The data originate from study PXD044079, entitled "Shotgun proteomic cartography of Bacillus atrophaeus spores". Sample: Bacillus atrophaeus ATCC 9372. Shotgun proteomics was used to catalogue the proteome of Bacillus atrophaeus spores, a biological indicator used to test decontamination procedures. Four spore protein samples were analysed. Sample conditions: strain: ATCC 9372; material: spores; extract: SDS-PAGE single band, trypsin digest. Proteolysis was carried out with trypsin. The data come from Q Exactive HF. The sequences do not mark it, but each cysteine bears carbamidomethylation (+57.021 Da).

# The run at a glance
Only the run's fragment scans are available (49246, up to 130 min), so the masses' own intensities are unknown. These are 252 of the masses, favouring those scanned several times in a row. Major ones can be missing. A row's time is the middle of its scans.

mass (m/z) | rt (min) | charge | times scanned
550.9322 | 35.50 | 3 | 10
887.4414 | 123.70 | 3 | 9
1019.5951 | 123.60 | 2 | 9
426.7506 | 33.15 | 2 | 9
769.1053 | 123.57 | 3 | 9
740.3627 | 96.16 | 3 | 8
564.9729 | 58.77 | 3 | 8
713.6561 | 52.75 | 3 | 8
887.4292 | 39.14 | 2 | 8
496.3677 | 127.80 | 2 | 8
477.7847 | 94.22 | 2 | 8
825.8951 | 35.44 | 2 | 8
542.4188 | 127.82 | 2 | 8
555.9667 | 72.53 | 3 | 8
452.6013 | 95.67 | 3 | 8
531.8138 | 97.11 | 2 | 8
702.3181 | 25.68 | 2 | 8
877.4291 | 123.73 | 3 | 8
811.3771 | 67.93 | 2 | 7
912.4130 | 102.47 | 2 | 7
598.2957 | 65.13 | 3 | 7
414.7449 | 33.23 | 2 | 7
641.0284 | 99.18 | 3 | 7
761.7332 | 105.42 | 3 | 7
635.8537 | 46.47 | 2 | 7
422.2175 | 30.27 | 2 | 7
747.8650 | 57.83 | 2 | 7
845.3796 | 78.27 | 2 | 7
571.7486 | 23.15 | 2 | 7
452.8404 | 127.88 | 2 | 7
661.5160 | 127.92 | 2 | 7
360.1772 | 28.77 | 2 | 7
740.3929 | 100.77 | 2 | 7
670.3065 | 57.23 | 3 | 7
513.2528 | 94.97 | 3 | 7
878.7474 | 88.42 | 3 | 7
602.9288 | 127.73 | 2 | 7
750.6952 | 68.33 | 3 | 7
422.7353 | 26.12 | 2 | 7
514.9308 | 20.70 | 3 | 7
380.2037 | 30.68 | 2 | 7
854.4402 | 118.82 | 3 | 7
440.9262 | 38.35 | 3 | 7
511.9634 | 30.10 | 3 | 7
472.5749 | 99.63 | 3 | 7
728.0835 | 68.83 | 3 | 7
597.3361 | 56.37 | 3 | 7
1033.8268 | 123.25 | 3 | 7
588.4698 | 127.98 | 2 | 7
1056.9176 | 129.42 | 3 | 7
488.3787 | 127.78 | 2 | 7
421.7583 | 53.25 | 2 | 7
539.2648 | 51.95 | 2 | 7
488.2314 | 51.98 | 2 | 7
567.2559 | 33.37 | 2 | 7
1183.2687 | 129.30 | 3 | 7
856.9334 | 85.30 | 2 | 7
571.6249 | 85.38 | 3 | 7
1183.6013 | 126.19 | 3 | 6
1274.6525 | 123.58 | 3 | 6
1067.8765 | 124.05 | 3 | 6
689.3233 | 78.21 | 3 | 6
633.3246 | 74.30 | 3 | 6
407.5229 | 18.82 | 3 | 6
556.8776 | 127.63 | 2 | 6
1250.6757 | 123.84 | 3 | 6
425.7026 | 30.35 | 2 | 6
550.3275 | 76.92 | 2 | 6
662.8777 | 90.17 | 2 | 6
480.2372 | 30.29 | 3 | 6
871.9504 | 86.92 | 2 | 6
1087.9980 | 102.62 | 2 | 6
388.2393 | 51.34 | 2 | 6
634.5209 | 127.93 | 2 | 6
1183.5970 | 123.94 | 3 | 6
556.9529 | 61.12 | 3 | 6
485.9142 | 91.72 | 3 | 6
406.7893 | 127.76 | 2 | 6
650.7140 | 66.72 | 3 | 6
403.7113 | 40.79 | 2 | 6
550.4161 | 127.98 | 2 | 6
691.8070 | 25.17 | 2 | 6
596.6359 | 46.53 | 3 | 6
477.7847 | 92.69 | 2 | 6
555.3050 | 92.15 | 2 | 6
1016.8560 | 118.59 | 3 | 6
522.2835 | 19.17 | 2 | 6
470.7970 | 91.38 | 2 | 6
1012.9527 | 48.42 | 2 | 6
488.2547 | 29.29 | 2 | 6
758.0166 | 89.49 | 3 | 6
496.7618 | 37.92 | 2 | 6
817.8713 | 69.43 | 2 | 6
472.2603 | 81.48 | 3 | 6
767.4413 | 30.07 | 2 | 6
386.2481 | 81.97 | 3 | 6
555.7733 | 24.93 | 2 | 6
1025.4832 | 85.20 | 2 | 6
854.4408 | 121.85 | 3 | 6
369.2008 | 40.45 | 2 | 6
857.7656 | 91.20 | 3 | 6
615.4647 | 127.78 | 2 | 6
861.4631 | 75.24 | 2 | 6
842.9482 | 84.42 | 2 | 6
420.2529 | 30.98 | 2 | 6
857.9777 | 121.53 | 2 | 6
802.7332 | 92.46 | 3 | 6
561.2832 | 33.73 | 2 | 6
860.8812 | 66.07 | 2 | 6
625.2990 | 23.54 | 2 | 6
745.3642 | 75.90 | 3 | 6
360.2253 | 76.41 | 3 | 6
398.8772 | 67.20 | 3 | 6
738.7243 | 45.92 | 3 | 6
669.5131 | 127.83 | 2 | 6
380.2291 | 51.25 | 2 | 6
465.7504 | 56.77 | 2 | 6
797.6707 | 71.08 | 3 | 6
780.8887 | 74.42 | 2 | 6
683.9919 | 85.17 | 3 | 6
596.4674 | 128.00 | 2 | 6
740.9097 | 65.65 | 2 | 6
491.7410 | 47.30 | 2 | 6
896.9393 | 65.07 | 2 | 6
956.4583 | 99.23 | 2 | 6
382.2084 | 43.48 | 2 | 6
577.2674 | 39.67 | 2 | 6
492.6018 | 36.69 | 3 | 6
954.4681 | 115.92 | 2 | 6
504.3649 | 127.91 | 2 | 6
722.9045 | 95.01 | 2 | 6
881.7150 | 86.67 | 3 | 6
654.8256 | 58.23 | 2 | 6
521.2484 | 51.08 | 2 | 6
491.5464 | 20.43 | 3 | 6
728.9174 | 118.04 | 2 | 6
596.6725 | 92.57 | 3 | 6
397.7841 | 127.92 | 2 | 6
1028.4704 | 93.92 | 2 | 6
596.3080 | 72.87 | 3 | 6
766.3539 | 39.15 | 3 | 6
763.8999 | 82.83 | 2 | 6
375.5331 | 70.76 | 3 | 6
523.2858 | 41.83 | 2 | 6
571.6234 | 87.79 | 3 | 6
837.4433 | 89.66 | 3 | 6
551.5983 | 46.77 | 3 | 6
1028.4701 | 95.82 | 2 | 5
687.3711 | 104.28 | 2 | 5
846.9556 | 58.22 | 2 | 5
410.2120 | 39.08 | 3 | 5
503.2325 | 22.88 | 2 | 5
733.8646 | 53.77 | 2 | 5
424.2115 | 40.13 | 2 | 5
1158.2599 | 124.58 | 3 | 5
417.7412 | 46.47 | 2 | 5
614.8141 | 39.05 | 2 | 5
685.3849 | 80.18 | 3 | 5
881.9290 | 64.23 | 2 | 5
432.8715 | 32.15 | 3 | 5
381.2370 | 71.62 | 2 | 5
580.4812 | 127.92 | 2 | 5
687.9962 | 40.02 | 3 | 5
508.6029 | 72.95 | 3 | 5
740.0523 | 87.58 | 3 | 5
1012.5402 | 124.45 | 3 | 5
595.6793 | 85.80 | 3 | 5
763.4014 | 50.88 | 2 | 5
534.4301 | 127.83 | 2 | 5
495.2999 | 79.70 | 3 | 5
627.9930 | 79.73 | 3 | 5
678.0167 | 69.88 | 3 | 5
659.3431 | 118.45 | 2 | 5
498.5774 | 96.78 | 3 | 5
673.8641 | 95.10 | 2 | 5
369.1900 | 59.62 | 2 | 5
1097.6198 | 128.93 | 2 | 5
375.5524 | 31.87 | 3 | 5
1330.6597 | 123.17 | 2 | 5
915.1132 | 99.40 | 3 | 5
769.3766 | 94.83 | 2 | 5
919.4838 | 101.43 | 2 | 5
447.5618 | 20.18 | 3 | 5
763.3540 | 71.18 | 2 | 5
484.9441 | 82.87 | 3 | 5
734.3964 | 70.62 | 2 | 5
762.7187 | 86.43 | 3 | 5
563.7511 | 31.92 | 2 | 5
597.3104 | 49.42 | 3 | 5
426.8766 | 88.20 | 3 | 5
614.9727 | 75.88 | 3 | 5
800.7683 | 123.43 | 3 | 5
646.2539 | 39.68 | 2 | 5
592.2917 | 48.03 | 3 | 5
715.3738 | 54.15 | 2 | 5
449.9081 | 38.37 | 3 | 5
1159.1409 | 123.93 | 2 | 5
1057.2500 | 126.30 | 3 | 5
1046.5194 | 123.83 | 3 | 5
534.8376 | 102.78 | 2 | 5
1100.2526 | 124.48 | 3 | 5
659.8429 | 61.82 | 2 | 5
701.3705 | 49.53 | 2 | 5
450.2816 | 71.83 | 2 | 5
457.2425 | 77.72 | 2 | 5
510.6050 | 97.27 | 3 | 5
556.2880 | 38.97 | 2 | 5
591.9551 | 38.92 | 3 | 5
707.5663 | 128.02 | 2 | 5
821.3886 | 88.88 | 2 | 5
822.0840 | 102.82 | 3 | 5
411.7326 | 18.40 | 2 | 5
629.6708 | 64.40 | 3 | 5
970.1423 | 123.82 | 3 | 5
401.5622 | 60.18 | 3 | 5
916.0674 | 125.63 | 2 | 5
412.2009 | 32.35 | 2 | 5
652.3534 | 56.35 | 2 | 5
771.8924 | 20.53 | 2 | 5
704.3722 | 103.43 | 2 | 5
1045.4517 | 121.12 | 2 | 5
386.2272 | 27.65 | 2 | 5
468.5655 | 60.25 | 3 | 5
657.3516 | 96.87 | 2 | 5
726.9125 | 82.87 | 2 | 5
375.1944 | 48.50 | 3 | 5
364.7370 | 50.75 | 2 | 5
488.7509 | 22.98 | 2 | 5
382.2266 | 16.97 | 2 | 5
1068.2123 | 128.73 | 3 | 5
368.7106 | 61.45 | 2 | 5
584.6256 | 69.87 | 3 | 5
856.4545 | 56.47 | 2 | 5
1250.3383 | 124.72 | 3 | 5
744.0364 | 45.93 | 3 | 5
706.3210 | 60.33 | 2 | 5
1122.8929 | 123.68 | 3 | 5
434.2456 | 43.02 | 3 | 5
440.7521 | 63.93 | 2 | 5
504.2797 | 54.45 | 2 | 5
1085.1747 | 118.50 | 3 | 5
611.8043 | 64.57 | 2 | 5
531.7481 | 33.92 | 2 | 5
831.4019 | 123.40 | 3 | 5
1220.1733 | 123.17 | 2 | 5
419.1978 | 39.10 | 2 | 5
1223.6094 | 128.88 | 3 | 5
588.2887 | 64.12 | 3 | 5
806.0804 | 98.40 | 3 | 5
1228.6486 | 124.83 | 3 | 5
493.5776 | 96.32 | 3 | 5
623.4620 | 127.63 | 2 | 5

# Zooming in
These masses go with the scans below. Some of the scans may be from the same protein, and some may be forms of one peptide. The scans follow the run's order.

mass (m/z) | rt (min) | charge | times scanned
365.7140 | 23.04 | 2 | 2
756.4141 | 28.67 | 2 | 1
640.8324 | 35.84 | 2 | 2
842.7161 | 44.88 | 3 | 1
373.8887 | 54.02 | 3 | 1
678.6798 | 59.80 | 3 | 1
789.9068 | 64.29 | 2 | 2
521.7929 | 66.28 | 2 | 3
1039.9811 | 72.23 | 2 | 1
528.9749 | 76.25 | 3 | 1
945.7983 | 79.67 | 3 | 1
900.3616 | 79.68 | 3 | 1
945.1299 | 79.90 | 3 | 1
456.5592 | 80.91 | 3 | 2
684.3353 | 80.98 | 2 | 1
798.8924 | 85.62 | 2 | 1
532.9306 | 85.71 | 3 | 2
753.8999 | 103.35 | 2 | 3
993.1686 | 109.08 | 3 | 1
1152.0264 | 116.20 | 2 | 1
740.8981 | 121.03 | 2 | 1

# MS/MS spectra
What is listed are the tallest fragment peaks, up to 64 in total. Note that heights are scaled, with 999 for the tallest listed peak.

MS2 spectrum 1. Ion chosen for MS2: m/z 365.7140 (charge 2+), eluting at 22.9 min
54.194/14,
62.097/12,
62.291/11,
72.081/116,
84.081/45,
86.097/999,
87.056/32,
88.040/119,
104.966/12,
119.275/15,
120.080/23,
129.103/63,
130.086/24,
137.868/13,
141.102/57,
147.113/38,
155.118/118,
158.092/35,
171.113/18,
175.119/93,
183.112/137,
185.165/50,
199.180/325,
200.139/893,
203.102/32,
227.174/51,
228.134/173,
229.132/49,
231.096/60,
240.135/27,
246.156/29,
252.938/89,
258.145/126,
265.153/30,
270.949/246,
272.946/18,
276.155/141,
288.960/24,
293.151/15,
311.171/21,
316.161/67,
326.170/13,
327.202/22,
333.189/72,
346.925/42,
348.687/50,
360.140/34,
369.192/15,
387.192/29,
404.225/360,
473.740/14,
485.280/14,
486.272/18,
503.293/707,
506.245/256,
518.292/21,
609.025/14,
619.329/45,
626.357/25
Assignment: NIVASAR - 99%
Source protein: Protein-glutamine gamma-glutamyltransferase (tgl, A0ABN3ZEE8)
Peak annotations: 175.119 -> y1, 246.156 -> y2, 333.189 -> y3, 404.225 -> y4, 503.293 -> y5, 228.134 -> b2, 327.202 -> b3, 158.092 -> y1-NH3, 229.132 -> y2-NH3, 316.161 -> y3-NH3, 87.056 -> a1, 200.139 -> a2, 171.113 -> internal-VA, 240.135 -> internal-VAS-H2O, 258.145 -> internal-VAS, 72.081 -> Imm-V, 86.097 -> Imm-L/I

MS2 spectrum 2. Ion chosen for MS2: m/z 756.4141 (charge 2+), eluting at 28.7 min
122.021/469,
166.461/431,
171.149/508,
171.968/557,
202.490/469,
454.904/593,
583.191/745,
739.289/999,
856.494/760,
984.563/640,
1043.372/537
Assignment: VVEEAQGSKAPIQR - 60%
Source protein: Copper-exporting P-type ATPase (BATR1942_14710, A0ABN3ZDS4), if the peptide is right
Peak annotations: 856.494 -> y8, 984.563 -> y9, 171.149 -> a2

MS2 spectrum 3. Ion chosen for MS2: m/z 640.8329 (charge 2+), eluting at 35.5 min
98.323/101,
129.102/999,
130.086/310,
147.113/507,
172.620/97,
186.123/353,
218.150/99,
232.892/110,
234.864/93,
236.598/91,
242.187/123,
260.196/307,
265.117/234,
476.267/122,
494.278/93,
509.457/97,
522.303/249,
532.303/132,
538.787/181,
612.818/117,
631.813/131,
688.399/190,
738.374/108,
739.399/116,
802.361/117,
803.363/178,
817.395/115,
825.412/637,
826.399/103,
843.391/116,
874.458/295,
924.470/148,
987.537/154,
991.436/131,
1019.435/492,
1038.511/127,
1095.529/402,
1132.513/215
Assignment: GKGNVSTDLAYR - 99%
Source protein: Cytochrome c oxidase, subunit IVB (BATR1942_05235, A0ABM5LVW6)
Peak annotations: 522.303 -> y4, 738.374 -> y6, 825.412 -> y7, 924.470 -> y8, 1038.511 -> y9, 1095.529 -> y10, 186.123 -> b2, 631.813 -> prec-H2O 2+
Apparently also in the isolation window: EYLGEGVGKEAK (2+), giving 147.113 -> y1, 218.150 -> y2, 532.303 -> y5, 688.399 -> y7, 874.458 -> y9, 987.537 -> y10

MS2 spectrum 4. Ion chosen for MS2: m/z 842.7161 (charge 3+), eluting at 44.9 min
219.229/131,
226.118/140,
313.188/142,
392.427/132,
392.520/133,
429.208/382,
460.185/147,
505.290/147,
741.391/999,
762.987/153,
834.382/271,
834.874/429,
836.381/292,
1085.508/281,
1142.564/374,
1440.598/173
Assignment: unassigned

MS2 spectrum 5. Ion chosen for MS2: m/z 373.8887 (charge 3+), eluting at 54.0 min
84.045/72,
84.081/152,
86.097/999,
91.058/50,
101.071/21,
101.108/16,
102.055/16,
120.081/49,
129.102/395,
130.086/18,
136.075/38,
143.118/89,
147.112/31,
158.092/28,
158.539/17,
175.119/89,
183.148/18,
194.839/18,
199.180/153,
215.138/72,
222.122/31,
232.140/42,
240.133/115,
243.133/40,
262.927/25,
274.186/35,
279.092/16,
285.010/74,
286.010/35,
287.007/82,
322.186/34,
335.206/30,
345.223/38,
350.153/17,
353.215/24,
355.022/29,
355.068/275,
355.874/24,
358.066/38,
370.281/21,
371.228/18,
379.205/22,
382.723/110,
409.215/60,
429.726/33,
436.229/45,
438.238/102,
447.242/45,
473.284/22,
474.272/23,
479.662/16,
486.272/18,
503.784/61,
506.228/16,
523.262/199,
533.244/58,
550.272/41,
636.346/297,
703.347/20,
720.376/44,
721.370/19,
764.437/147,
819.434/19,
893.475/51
Assignment: IIEKLNSFR - 99%
Source protein: Protein-glutamine gamma-glutamyltransferase (tgl, A0ABN3ZEE8)
Peak annotations: 175.119 -> y1, 322.186 -> y2, 409.215 -> y3, 523.262 -> y4, 636.346 -> y5, 764.437 -> y6, 382.723 -> y6 2+, 893.475 -> y7, 447.242 -> y7 2+, 503.784 -> y8 2+, 158.092 -> y1-NH3, 506.228 -> y4-NH3, 438.238 -> y7-H2O 2+, 199.180 -> a2, 215.138 -> internal-IE-CO, 243.133 -> internal-IE, 353.215 -> internal-IEK-H2O, 371.228 -> internal-IEK, 84.045 -> Imm-E-H2O, 84.081 -> Imm-K-NH3, 86.097 -> Imm-L/I, 101.108 -> Imm-K, 102.055 -> Imm-E, 120.081 -> Imm-F
Apparently also in the isolation window: AVKVGINGFGR (3+), giving 232.140 -> y2, 379.205 -> y3, 436.229 -> y4, 550.272 -> y5, 720.376 -> y7

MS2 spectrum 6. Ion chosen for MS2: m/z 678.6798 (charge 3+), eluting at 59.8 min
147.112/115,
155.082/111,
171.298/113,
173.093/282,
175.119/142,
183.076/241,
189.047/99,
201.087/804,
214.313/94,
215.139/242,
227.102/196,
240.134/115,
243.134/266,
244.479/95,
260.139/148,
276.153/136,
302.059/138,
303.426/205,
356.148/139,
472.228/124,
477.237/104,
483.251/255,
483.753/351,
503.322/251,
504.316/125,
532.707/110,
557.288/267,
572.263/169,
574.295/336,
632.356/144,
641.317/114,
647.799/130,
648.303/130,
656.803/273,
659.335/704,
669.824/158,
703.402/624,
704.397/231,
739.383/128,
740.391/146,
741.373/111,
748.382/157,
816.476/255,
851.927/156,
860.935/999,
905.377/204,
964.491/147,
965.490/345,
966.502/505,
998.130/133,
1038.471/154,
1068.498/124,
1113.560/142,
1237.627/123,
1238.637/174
Assignment: EALPEEKEEYLAEVKEK - 99%
Source protein: Hydrolase involved in teichuronic acid synthesis (BATR1942_15675, A0ABM5M1M2)
Peak annotations: 147.112 -> y1, 276.153 -> y2, 503.322 -> y4, 632.356 -> y5, 703.402 -> y6, 816.476 -> y7, 1237.627 -> y10, 860.935 -> y14 2+, 574.295 -> y14 3+, 201.087 -> b2, 739.383 -> y12-NH3 2+, 851.927 -> y14-H2O 2+, 183.076 -> b2-H2O, 1038.471 -> b9-NH3, 173.093 -> a2, 1238.637 -> y10 isotope

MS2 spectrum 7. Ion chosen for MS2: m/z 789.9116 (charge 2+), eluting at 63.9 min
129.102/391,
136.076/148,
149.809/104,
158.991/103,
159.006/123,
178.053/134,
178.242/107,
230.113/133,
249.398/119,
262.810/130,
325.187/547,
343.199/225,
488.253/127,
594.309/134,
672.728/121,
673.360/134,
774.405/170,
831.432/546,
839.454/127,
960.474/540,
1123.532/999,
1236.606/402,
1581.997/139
Assignment: ITQIYEGTQEIQR - 99%
Source protein: Acyl-CoA dehydrogenase (BATR1942_16545, A0ABM5M279)
Peak annotations: 673.360 -> y5, 774.405 -> y6, 831.432 -> y7, 960.474 -> y8, 1123.532 -> y9, 1236.606 -> y10, 343.199 -> b3, 325.187 -> b3-H2O, 230.113 -> internal-TQ, 136.076 -> Imm-Y

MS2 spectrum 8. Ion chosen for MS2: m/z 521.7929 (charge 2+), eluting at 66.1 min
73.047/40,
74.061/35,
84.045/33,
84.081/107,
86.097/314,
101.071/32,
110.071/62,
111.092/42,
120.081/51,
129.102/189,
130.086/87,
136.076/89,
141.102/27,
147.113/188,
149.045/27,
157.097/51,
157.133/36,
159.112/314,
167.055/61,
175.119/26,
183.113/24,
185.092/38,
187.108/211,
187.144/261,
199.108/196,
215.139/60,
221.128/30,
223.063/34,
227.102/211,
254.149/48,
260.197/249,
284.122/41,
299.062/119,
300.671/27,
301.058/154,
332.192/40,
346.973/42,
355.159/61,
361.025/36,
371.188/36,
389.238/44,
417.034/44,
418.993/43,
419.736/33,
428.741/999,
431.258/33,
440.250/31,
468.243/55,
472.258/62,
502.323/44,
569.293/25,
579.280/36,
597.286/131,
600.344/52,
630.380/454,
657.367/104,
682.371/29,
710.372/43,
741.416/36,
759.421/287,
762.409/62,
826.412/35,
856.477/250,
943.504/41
Assignment: VSPEGALELK - 99%
Source protein: Protein-glutamine gamma-glutamyltransferase (tgl, A0ABN3ZEE8)
Peak annotations: 147.113 -> y1, 260.197 -> y2, 389.238 -> y3, 502.323 -> y4, 630.380 -> y6, 759.421 -> y7, 856.477 -> y8, 428.741 -> y8 2+, 943.504 -> y9, 472.258 -> y9 2+, 187.108 -> b2, 129.102 -> y1-H2O, 130.086 -> y1-NH3, 741.416 -> y7-H2O, 419.736 -> y8-H2O 2+, 159.112 -> a2, 157.097 -> internal-SP-CO, 185.092 -> internal-SP, 199.108 -> internal-PE-CO, 227.102 -> internal-PE, 284.122 -> internal-PEG, 355.159 -> internal-PEGA, 468.243 -> internal-PEGAL, 597.286 -> internal-PEGALE, 84.045 -> Imm-E-H2O, 84.081 -> Imm-K-NH3, 86.097 -> Imm-L/I

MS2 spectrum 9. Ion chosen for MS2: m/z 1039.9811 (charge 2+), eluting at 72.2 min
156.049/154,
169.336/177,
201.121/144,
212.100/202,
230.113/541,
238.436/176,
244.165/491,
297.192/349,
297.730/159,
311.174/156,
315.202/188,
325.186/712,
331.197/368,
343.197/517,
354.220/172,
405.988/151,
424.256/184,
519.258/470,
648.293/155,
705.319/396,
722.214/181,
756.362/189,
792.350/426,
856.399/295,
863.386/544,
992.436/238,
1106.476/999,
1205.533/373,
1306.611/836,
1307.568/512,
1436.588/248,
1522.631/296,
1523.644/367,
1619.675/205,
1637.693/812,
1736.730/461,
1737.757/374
Assignment: AASIVDSETVNEASGEGMSPK - 99%
Source protein: Hydrolase involved in teichuronic acid synthesis (BATR1942_15675, A0ABM5M1M2)
Peak annotations: 244.165 -> y2, 331.197 -> y3, 519.258 -> y5, 648.293 -> y6, 705.319 -> y7, 792.350 -> y8, 863.386 -> y9, 992.436 -> y10, 1106.476 -> y11, 1205.533 -> y12, 1306.611 -> y13, 1637.693 -> y16, 1736.730 -> y17, 230.113 -> b3, 343.197 -> b4, 1619.675 -> y16-H2O, 212.100 -> b3-H2O, 325.186 -> b4-H2O, 424.256 -> b5-H2O, 856.399 -> b9-H2O, 315.202 -> a4, 201.121 -> internal-SI

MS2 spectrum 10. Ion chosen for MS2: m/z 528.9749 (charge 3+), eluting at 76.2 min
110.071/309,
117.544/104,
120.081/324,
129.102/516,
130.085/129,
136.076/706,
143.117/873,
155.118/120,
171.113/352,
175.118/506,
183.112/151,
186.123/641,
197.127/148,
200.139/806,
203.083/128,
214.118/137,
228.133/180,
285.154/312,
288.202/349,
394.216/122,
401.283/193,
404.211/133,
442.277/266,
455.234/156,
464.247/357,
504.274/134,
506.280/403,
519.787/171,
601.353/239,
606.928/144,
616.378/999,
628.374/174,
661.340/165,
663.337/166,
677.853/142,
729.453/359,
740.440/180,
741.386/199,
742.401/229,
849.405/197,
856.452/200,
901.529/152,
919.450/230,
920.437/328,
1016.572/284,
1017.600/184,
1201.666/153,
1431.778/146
Assignment: AVNVGKDTALSQIIR - 99%
Source protein: Copper-exporting P-type ATPase (BATR1942_14710, A0ABN3ZDS4)
Peak annotations: 175.118 -> y1, 288.202 -> y2, 401.283 -> y3, 616.378 -> y5, 729.453 -> y6, 901.529 -> y8, 1016.572 -> y9, 1201.666 -> y11, 601.353 -> y11 2+, 171.113 -> b2, 285.154 -> b3, 856.452 -> b9, 442.277 -> y8-H2O 2+, 519.787 -> b11-H2O 2+, 143.117 -> a2

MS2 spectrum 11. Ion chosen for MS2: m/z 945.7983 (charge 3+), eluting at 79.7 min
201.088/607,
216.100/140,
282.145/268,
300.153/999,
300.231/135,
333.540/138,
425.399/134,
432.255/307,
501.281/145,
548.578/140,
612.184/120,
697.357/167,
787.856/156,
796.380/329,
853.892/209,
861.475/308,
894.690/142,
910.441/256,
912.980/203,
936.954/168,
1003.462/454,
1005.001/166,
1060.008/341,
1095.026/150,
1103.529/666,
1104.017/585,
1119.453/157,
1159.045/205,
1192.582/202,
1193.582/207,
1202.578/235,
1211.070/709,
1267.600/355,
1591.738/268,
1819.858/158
Assignment: EAVISQSIDALDGENVSEDSKVDKER as its M+2 isotope - 90%
Source protein: Hydrolase involved in teichuronic acid synthesis (BATR1942_15675, A0ABM5M1M2)
Peak annotations: 432.255 -> y3, 861.475 -> y7, 1192.582 -> y10, 1591.738 -> y14, 796.380 -> y14 2+, 853.892 -> y15 2+, 1819.858 -> y16, 910.441 -> y16 2+, 1003.462 -> y18 2+, 1060.008 -> y19 2+, 1103.529 -> y20 2+, 1211.070 -> y22 2+, 1267.600 -> y23 2+, 201.088 -> b2, 300.153 -> b3, 787.856 -> y14-NH3 2+, 936.954 -> y17-H2O 2+, 1095.026 -> y20-NH3 2+, 1159.045 -> y21-NH3 2+, 1202.578 -> y22-NH3 2+, 282.145 -> b3-H2O, 697.357 -> b7-H2O, 1193.582 -> y10 isotope

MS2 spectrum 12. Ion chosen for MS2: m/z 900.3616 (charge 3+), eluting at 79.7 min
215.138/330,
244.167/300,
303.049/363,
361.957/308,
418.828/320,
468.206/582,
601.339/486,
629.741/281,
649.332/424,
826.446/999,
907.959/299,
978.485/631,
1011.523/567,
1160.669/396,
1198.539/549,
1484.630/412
Assignment: unidentified

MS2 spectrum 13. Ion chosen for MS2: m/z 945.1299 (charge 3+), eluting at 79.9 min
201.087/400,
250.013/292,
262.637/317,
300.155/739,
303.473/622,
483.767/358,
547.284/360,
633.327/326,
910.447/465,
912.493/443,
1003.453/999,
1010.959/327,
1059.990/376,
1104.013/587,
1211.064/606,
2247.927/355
Assignment: EAVISQSIDALDGENVSEDSKVDKER - 90%
Source protein: Hydrolase involved in teichuronic acid synthesis (BATR1942_15675, A0ABM5M1M2)
Peak annotations: 547.284 -> y4, 910.447 -> y16 2+, 1003.453 -> y18 2+, 1059.990 -> y19 2+, 1211.064 -> y22 2+, 201.087 -> b2, 300.155 -> b3

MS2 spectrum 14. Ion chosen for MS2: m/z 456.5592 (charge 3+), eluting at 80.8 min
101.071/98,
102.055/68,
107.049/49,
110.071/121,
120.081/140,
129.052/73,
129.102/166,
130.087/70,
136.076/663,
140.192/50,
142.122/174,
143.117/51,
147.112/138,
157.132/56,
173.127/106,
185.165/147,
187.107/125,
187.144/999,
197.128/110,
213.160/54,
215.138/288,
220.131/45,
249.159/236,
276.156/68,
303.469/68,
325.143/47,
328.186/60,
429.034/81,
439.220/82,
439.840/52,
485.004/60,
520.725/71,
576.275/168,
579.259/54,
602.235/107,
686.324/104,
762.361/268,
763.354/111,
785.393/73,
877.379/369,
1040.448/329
Assignment: ITLYDWHYEK - 99%
Source protein: Protein-glutamine gamma-glutamyltransferase (tgl, A0ABN3ZEE8)
Peak annotations: 147.112 -> y1, 276.156 -> y2, 439.220 -> y3, 576.275 -> y4, 762.361 -> y5, 877.379 -> y6, 1040.448 -> y7, 520.725 -> y7 2+, 215.138 -> b2, 129.102 -> y1-H2O, 130.087 -> y1-NH3, 197.128 -> b2-H2O, 187.144 -> a2, 602.235 -> internal-YDWH, 102.055 -> Imm-E, 110.071 -> Imm-H, 136.076 -> Imm-Y

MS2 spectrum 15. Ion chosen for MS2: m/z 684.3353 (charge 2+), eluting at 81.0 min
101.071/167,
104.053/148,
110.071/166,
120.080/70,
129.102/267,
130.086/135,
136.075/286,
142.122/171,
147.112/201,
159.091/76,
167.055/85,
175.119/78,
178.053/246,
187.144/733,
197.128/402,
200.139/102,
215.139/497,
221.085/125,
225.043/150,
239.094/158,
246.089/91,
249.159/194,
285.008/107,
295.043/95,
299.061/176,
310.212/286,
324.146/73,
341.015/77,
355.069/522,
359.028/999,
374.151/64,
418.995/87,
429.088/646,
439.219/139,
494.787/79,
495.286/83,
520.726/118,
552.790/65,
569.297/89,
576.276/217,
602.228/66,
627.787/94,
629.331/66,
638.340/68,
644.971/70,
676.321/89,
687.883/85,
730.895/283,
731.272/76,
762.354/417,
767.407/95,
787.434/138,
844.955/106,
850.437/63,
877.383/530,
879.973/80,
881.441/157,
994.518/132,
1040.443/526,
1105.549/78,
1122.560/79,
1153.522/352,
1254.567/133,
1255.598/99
Same neutral mass as scan 14, in a different charge state and at about the same time. Shared peaks include scan 14's b2, y1, y3, y4, y5, y6, y7 and y7 2+.
Assignment: ITLYDWHYEK - 99%
Source protein: Protein-glutamine gamma-glutamyltransferase (tgl, A0ABN3ZEE8)
Peak annotations: 147.112 -> y1, 439.219 -> y3, 576.276 -> y4, 762.354 -> y5, 877.383 -> y6, 1040.443 -> y7, 520.726 -> y7 2+, 1153.522 -> y8, 1254.567 -> y9, 627.787 -> y9 2+, 215.139 -> b2, 129.102 -> y1-H2O, 130.086 -> y1-NH3, 197.128 -> b2-H2O, 310.212 -> b3-H2O, 187.144 -> a2, 324.146 -> internal-WH, 110.071 -> Imm-H, 136.075 -> Imm-Y, 159.091 -> Imm-W

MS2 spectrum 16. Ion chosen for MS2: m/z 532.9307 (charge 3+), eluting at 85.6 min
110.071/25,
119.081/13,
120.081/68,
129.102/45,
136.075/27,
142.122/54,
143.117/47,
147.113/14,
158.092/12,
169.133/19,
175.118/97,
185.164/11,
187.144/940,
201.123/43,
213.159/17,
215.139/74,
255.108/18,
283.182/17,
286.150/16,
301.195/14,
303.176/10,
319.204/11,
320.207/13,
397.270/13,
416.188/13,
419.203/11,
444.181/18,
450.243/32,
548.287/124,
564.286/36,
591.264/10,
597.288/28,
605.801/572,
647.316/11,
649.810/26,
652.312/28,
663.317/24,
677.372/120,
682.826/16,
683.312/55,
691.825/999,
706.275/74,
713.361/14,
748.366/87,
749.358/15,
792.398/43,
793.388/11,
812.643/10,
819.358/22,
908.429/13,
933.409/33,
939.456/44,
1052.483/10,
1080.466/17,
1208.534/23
Assignment: TIGDDRFDLNFQR - 99%
Source protein: Protein-glutamine gamma-glutamyltransferase (tgl, A0ABN3ZEE8)
Peak annotations: 175.118 -> y1, 303.176 -> y2, 450.243 -> y3, 564.286 -> y4, 677.372 -> y5, 792.398 -> y6, 939.456 -> y7, 548.287 -> y8 2+, 605.801 -> y9 2+, 663.317 -> y10 2+, 691.825 -> y11 2+, 748.366 -> y12 2+, 215.139 -> b2, 158.092 -> y1-NH3, 286.150 -> y2-NH3, 597.288 -> y9-NH3 2+, 682.826 -> y11-H2O 2+, 683.312 -> y11-NH3 2+, 187.144 -> a2, 419.203 -> internal-DRF, 444.181 -> internal-GDDR, 120.081 -> Imm-F

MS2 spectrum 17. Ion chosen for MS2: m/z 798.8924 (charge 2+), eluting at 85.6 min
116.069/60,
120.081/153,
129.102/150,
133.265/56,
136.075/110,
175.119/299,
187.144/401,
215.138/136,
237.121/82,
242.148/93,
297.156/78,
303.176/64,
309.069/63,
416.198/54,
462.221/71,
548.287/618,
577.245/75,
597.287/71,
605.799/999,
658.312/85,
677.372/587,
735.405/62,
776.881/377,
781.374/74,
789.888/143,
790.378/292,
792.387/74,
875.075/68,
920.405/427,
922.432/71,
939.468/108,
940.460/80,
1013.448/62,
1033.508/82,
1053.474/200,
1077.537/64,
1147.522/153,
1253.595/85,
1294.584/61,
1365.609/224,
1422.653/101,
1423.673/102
Same neutral mass as scan 16, at another charge and at about the same time. The peaks in common include that scan's b2, y1, y2, y5, y6, y7, y8 2+ and y9 2+.
Assignment: TIGDDRFDLNFQR - 99%
Source protein: Protein-glutamine gamma-glutamyltransferase (tgl, A0ABN3ZEE8)
Peak annotations: 175.119 -> y1, 303.176 -> y2, 677.372 -> y5, 792.387 -> y6, 939.468 -> y7, 548.287 -> y8 2+, 605.799 -> y9 2+, 215.138 -> b2, 658.312 -> b6, 920.405 -> b8, 1033.508 -> b9, 1147.522 -> b10, 1294.584 -> b11, 1422.653 -> b12, 922.432 -> y7-NH3, 597.287 -> y9-NH3 2+, 1365.609 -> y11-NH3, 187.144 -> a2, 789.888 -> prec-H2O 2+, 790.378 -> prec-NH3 2+, 120.081 -> Imm-F

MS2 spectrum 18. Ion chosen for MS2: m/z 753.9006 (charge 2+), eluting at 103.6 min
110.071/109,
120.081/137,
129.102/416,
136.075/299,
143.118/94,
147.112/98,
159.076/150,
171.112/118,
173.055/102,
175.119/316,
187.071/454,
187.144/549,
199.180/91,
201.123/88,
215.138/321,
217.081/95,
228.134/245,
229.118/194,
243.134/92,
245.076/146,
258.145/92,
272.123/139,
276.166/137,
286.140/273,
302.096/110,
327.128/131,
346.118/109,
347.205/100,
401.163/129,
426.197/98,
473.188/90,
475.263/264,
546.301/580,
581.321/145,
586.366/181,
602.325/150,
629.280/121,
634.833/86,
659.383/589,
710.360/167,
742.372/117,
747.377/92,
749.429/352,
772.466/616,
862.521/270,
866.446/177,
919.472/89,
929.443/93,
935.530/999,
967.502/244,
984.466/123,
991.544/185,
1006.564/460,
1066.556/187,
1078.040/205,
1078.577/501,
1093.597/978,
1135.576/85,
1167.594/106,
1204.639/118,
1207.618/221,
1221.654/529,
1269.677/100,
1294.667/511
Assignment: DAVQSAYLLAQATR - 99%
Source protein: Protein-glutamine gamma-glutamyltransferase (tgl, A0ABN3ZEE8)
Peak annotations: 175.119 -> y1, 276.166 -> y2, 347.205 -> y3, 475.263 -> y4, 546.301 -> y5, 659.383 -> y6, 772.466 -> y7, 935.530 -> y8, 1006.564 -> y9, 1093.597 -> y10, 1221.654 -> y11, 187.071 -> b2, 286.140 -> b3, 1204.639 -> y11-NH3, 602.325 -> y11-H2O 2+, 159.076 -> a2, 258.145 -> a3, 143.118 -> internal-AV-CO, 171.112 -> internal-AV, 228.134 -> internal-VQ, 136.075 -> Imm-Y

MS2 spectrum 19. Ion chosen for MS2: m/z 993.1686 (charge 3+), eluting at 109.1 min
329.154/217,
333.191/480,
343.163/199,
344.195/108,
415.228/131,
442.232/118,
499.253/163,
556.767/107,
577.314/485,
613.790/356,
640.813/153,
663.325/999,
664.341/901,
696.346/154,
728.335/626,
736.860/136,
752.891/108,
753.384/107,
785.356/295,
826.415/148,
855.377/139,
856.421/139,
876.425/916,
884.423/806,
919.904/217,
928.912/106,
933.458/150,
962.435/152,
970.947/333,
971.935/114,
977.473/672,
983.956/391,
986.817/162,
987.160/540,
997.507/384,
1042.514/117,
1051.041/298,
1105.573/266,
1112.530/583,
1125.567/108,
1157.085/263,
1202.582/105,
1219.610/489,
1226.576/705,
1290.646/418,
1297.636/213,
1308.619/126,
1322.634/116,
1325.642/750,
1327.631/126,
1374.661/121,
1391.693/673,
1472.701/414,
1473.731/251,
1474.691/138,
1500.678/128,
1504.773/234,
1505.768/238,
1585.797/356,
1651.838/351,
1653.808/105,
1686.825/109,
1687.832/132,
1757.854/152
Assignment: unassigned

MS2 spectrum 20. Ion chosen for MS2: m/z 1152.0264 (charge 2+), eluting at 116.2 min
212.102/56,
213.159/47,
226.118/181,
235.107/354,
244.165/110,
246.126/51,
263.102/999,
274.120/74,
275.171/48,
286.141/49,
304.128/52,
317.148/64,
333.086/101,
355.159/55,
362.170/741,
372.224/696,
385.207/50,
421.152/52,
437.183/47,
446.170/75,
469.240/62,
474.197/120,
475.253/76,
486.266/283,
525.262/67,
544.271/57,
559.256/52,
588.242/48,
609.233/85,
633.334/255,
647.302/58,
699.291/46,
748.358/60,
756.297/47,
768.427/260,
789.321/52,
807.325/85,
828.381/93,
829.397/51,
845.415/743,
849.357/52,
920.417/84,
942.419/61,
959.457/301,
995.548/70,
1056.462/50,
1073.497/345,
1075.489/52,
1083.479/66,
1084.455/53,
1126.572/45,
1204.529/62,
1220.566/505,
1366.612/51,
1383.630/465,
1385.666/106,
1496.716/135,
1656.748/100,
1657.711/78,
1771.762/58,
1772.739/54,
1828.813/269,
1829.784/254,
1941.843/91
Assignment: DFVIGDCLYFNNPDFNPQK - 99%
Source protein: Protein-glutamine gamma-glutamyltransferase (tgl, A0ABN3ZEE8)
Peak annotations: 275.171 -> y2, 372.224 -> y3, 486.266 -> y4, 633.334 -> y5, 748.358 -> y6, 845.415 -> y7, 959.457 -> y8, 1073.497 -> y9, 1220.566 -> y10, 1383.630 -> y11, 1496.716 -> y12, 1656.748 -> y13, 1771.762 -> y14, 263.102 -> b2, 362.170 -> b3, 475.253 -> b4, 647.302 -> b6, 807.325 -> b7, 920.417 -> b8, 1083.479 -> b9, 469.240 -> y4-NH3, 828.381 -> y7-NH3, 1366.612 -> y11-NH3, 789.321 -> b7-H2O, 235.107 -> a2, 212.102 -> internal-NP, 213.159 -> internal-VI, 226.118 -> internal-PQ, 246.126 -> internal-CL-CO, 274.120 -> internal-CL, 286.141 -> internal-IGD, 333.086 -> internal-GDC, 385.207 -> internal-VIGD, 437.183 -> internal-CLY, 446.170 -> internal-IGDC, 474.197 -> internal-NPDF

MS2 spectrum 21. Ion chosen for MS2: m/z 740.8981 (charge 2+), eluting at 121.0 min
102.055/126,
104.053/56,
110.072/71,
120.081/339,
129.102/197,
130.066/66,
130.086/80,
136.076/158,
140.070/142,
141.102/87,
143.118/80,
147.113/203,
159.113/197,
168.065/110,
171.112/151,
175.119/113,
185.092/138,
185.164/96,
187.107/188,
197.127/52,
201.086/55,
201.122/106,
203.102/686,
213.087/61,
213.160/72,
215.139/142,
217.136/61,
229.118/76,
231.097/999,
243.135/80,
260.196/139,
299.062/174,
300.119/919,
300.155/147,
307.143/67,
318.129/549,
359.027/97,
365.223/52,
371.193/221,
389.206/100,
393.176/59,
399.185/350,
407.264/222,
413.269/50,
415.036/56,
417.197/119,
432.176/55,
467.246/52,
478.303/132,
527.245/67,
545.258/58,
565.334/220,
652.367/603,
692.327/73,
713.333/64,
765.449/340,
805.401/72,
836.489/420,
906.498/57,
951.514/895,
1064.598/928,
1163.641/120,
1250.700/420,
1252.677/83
Assignment: TESVLDAISSAFLK - 99%
Source protein: Hydrolase involved in teichuronic acid synthesis (BATR1942_15675, A0ABM5M1M2)
Peak annotations: 147.113 -> y1, 260.196 -> y2, 407.264 -> y3, 478.303 -> y4, 565.334 -> y5, 652.367 -> y6, 765.449 -> y7, 836.489 -> y8, 951.514 -> y9, 1064.598 -> y10, 1250.700 -> y12, 231.097 -> b2, 318.129 -> b3, 417.197 -> b4, 129.102 -> y1-H2O, 130.086 -> y1-NH3, 213.087 -> b2-H2O, 300.119 -> b3-H2O, 399.185 -> b4-H2O, 203.102 -> a2, 389.206 -> a4, 159.113 -> internal-SV-CO, 185.164 -> internal-VL-CO, 187.107 -> internal-SV, 201.122 -> internal-IS, 213.160 -> internal-VL, 229.118 -> internal-LD, 300.155 -> internal-LDA, 393.176 -> internal-SSAF, 102.055 -> Imm-E, 120.081 -> Imm-F

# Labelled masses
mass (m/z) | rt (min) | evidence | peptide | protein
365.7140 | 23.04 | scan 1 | NIVASAR | tgl
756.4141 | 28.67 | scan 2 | VVEEAQGSKAPIQR (uncertain) | Copper-exporting P-type ATPase (A0ABN3ZDS4), if the peptide is right
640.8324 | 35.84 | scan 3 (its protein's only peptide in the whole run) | GKGNVSTDLAYR | Cytochrome c oxidase, subunit IVB (A0ABM5LVW6) (rests on one peptide)
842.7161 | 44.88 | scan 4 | not assigned | -
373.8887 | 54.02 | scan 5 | IIEKLNSFR | tgl
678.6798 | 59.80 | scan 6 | EALPEEKEEYLAEVKEK | Hydrolase involved in teichuronic acid synthesis (A0ABM5M1M2)
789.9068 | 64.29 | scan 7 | ITQIYEGTQEIQR | Acyl-CoA dehydrogenase (A0ABM5M279)
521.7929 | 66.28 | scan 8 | VSPEGALELK | tgl
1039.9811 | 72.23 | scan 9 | AASIVDSETVNEASGEGMSPK | Hydrolase involved in teichuronic acid synthesis (A0ABM5M1M2)
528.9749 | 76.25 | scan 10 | AVNVGKDTALSQIIR | Copper-exporting P-type ATPase (A0ABN3ZDS4)
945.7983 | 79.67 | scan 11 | EAVISQSIDALDGENVSEDSKVDKER as its M+2 isotope | Hydrolase involved in teichuronic acid synthesis (A0ABM5M1M2)
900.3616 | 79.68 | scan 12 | not assigned | -
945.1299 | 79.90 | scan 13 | EAVISQSIDALDGENVSEDSKVDKER | Hydrolase involved in teichuronic acid synthesis (A0ABM5M1M2)
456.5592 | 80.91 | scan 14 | ITLYDWHYEK | tgl
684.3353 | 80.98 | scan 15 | ITLYDWHYEK | tgl
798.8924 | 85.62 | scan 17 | TIGDDRFDLNFQR | tgl
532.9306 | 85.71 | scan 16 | TIGDDRFDLNFQR | tgl
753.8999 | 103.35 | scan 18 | DAVQSAYLLAQATR | tgl
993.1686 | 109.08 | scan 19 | not assigned | -
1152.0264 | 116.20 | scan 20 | DFVIGDCLYFNNPDFNPQK | tgl
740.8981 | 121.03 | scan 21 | TESVLDAISSAFLK | Hydrolase involved in teichuronic acid synthesis (A0ABM5M1M2)

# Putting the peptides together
- Scans 1, 5, 8, 14, 15, 16, 17, 18 and 20: 7 peptides of Protein-glutamine gamma-glutamyltransferase (tgl, A0ABN3ZEE8). These scans cover residues 54-60, 84-93, 131-153, 163-181, 210-218 and 221-234 of its 245 residues.
- Scans 6, 9, 11, 13 and 21: 4 peptides of Hydrolase involved in teichuronic acid synthesis (BATR1942_15675, A0ABM5M1M2). These scans cover residues 77-93, 116-129, 139-164 and 178-198 of its 226 residues.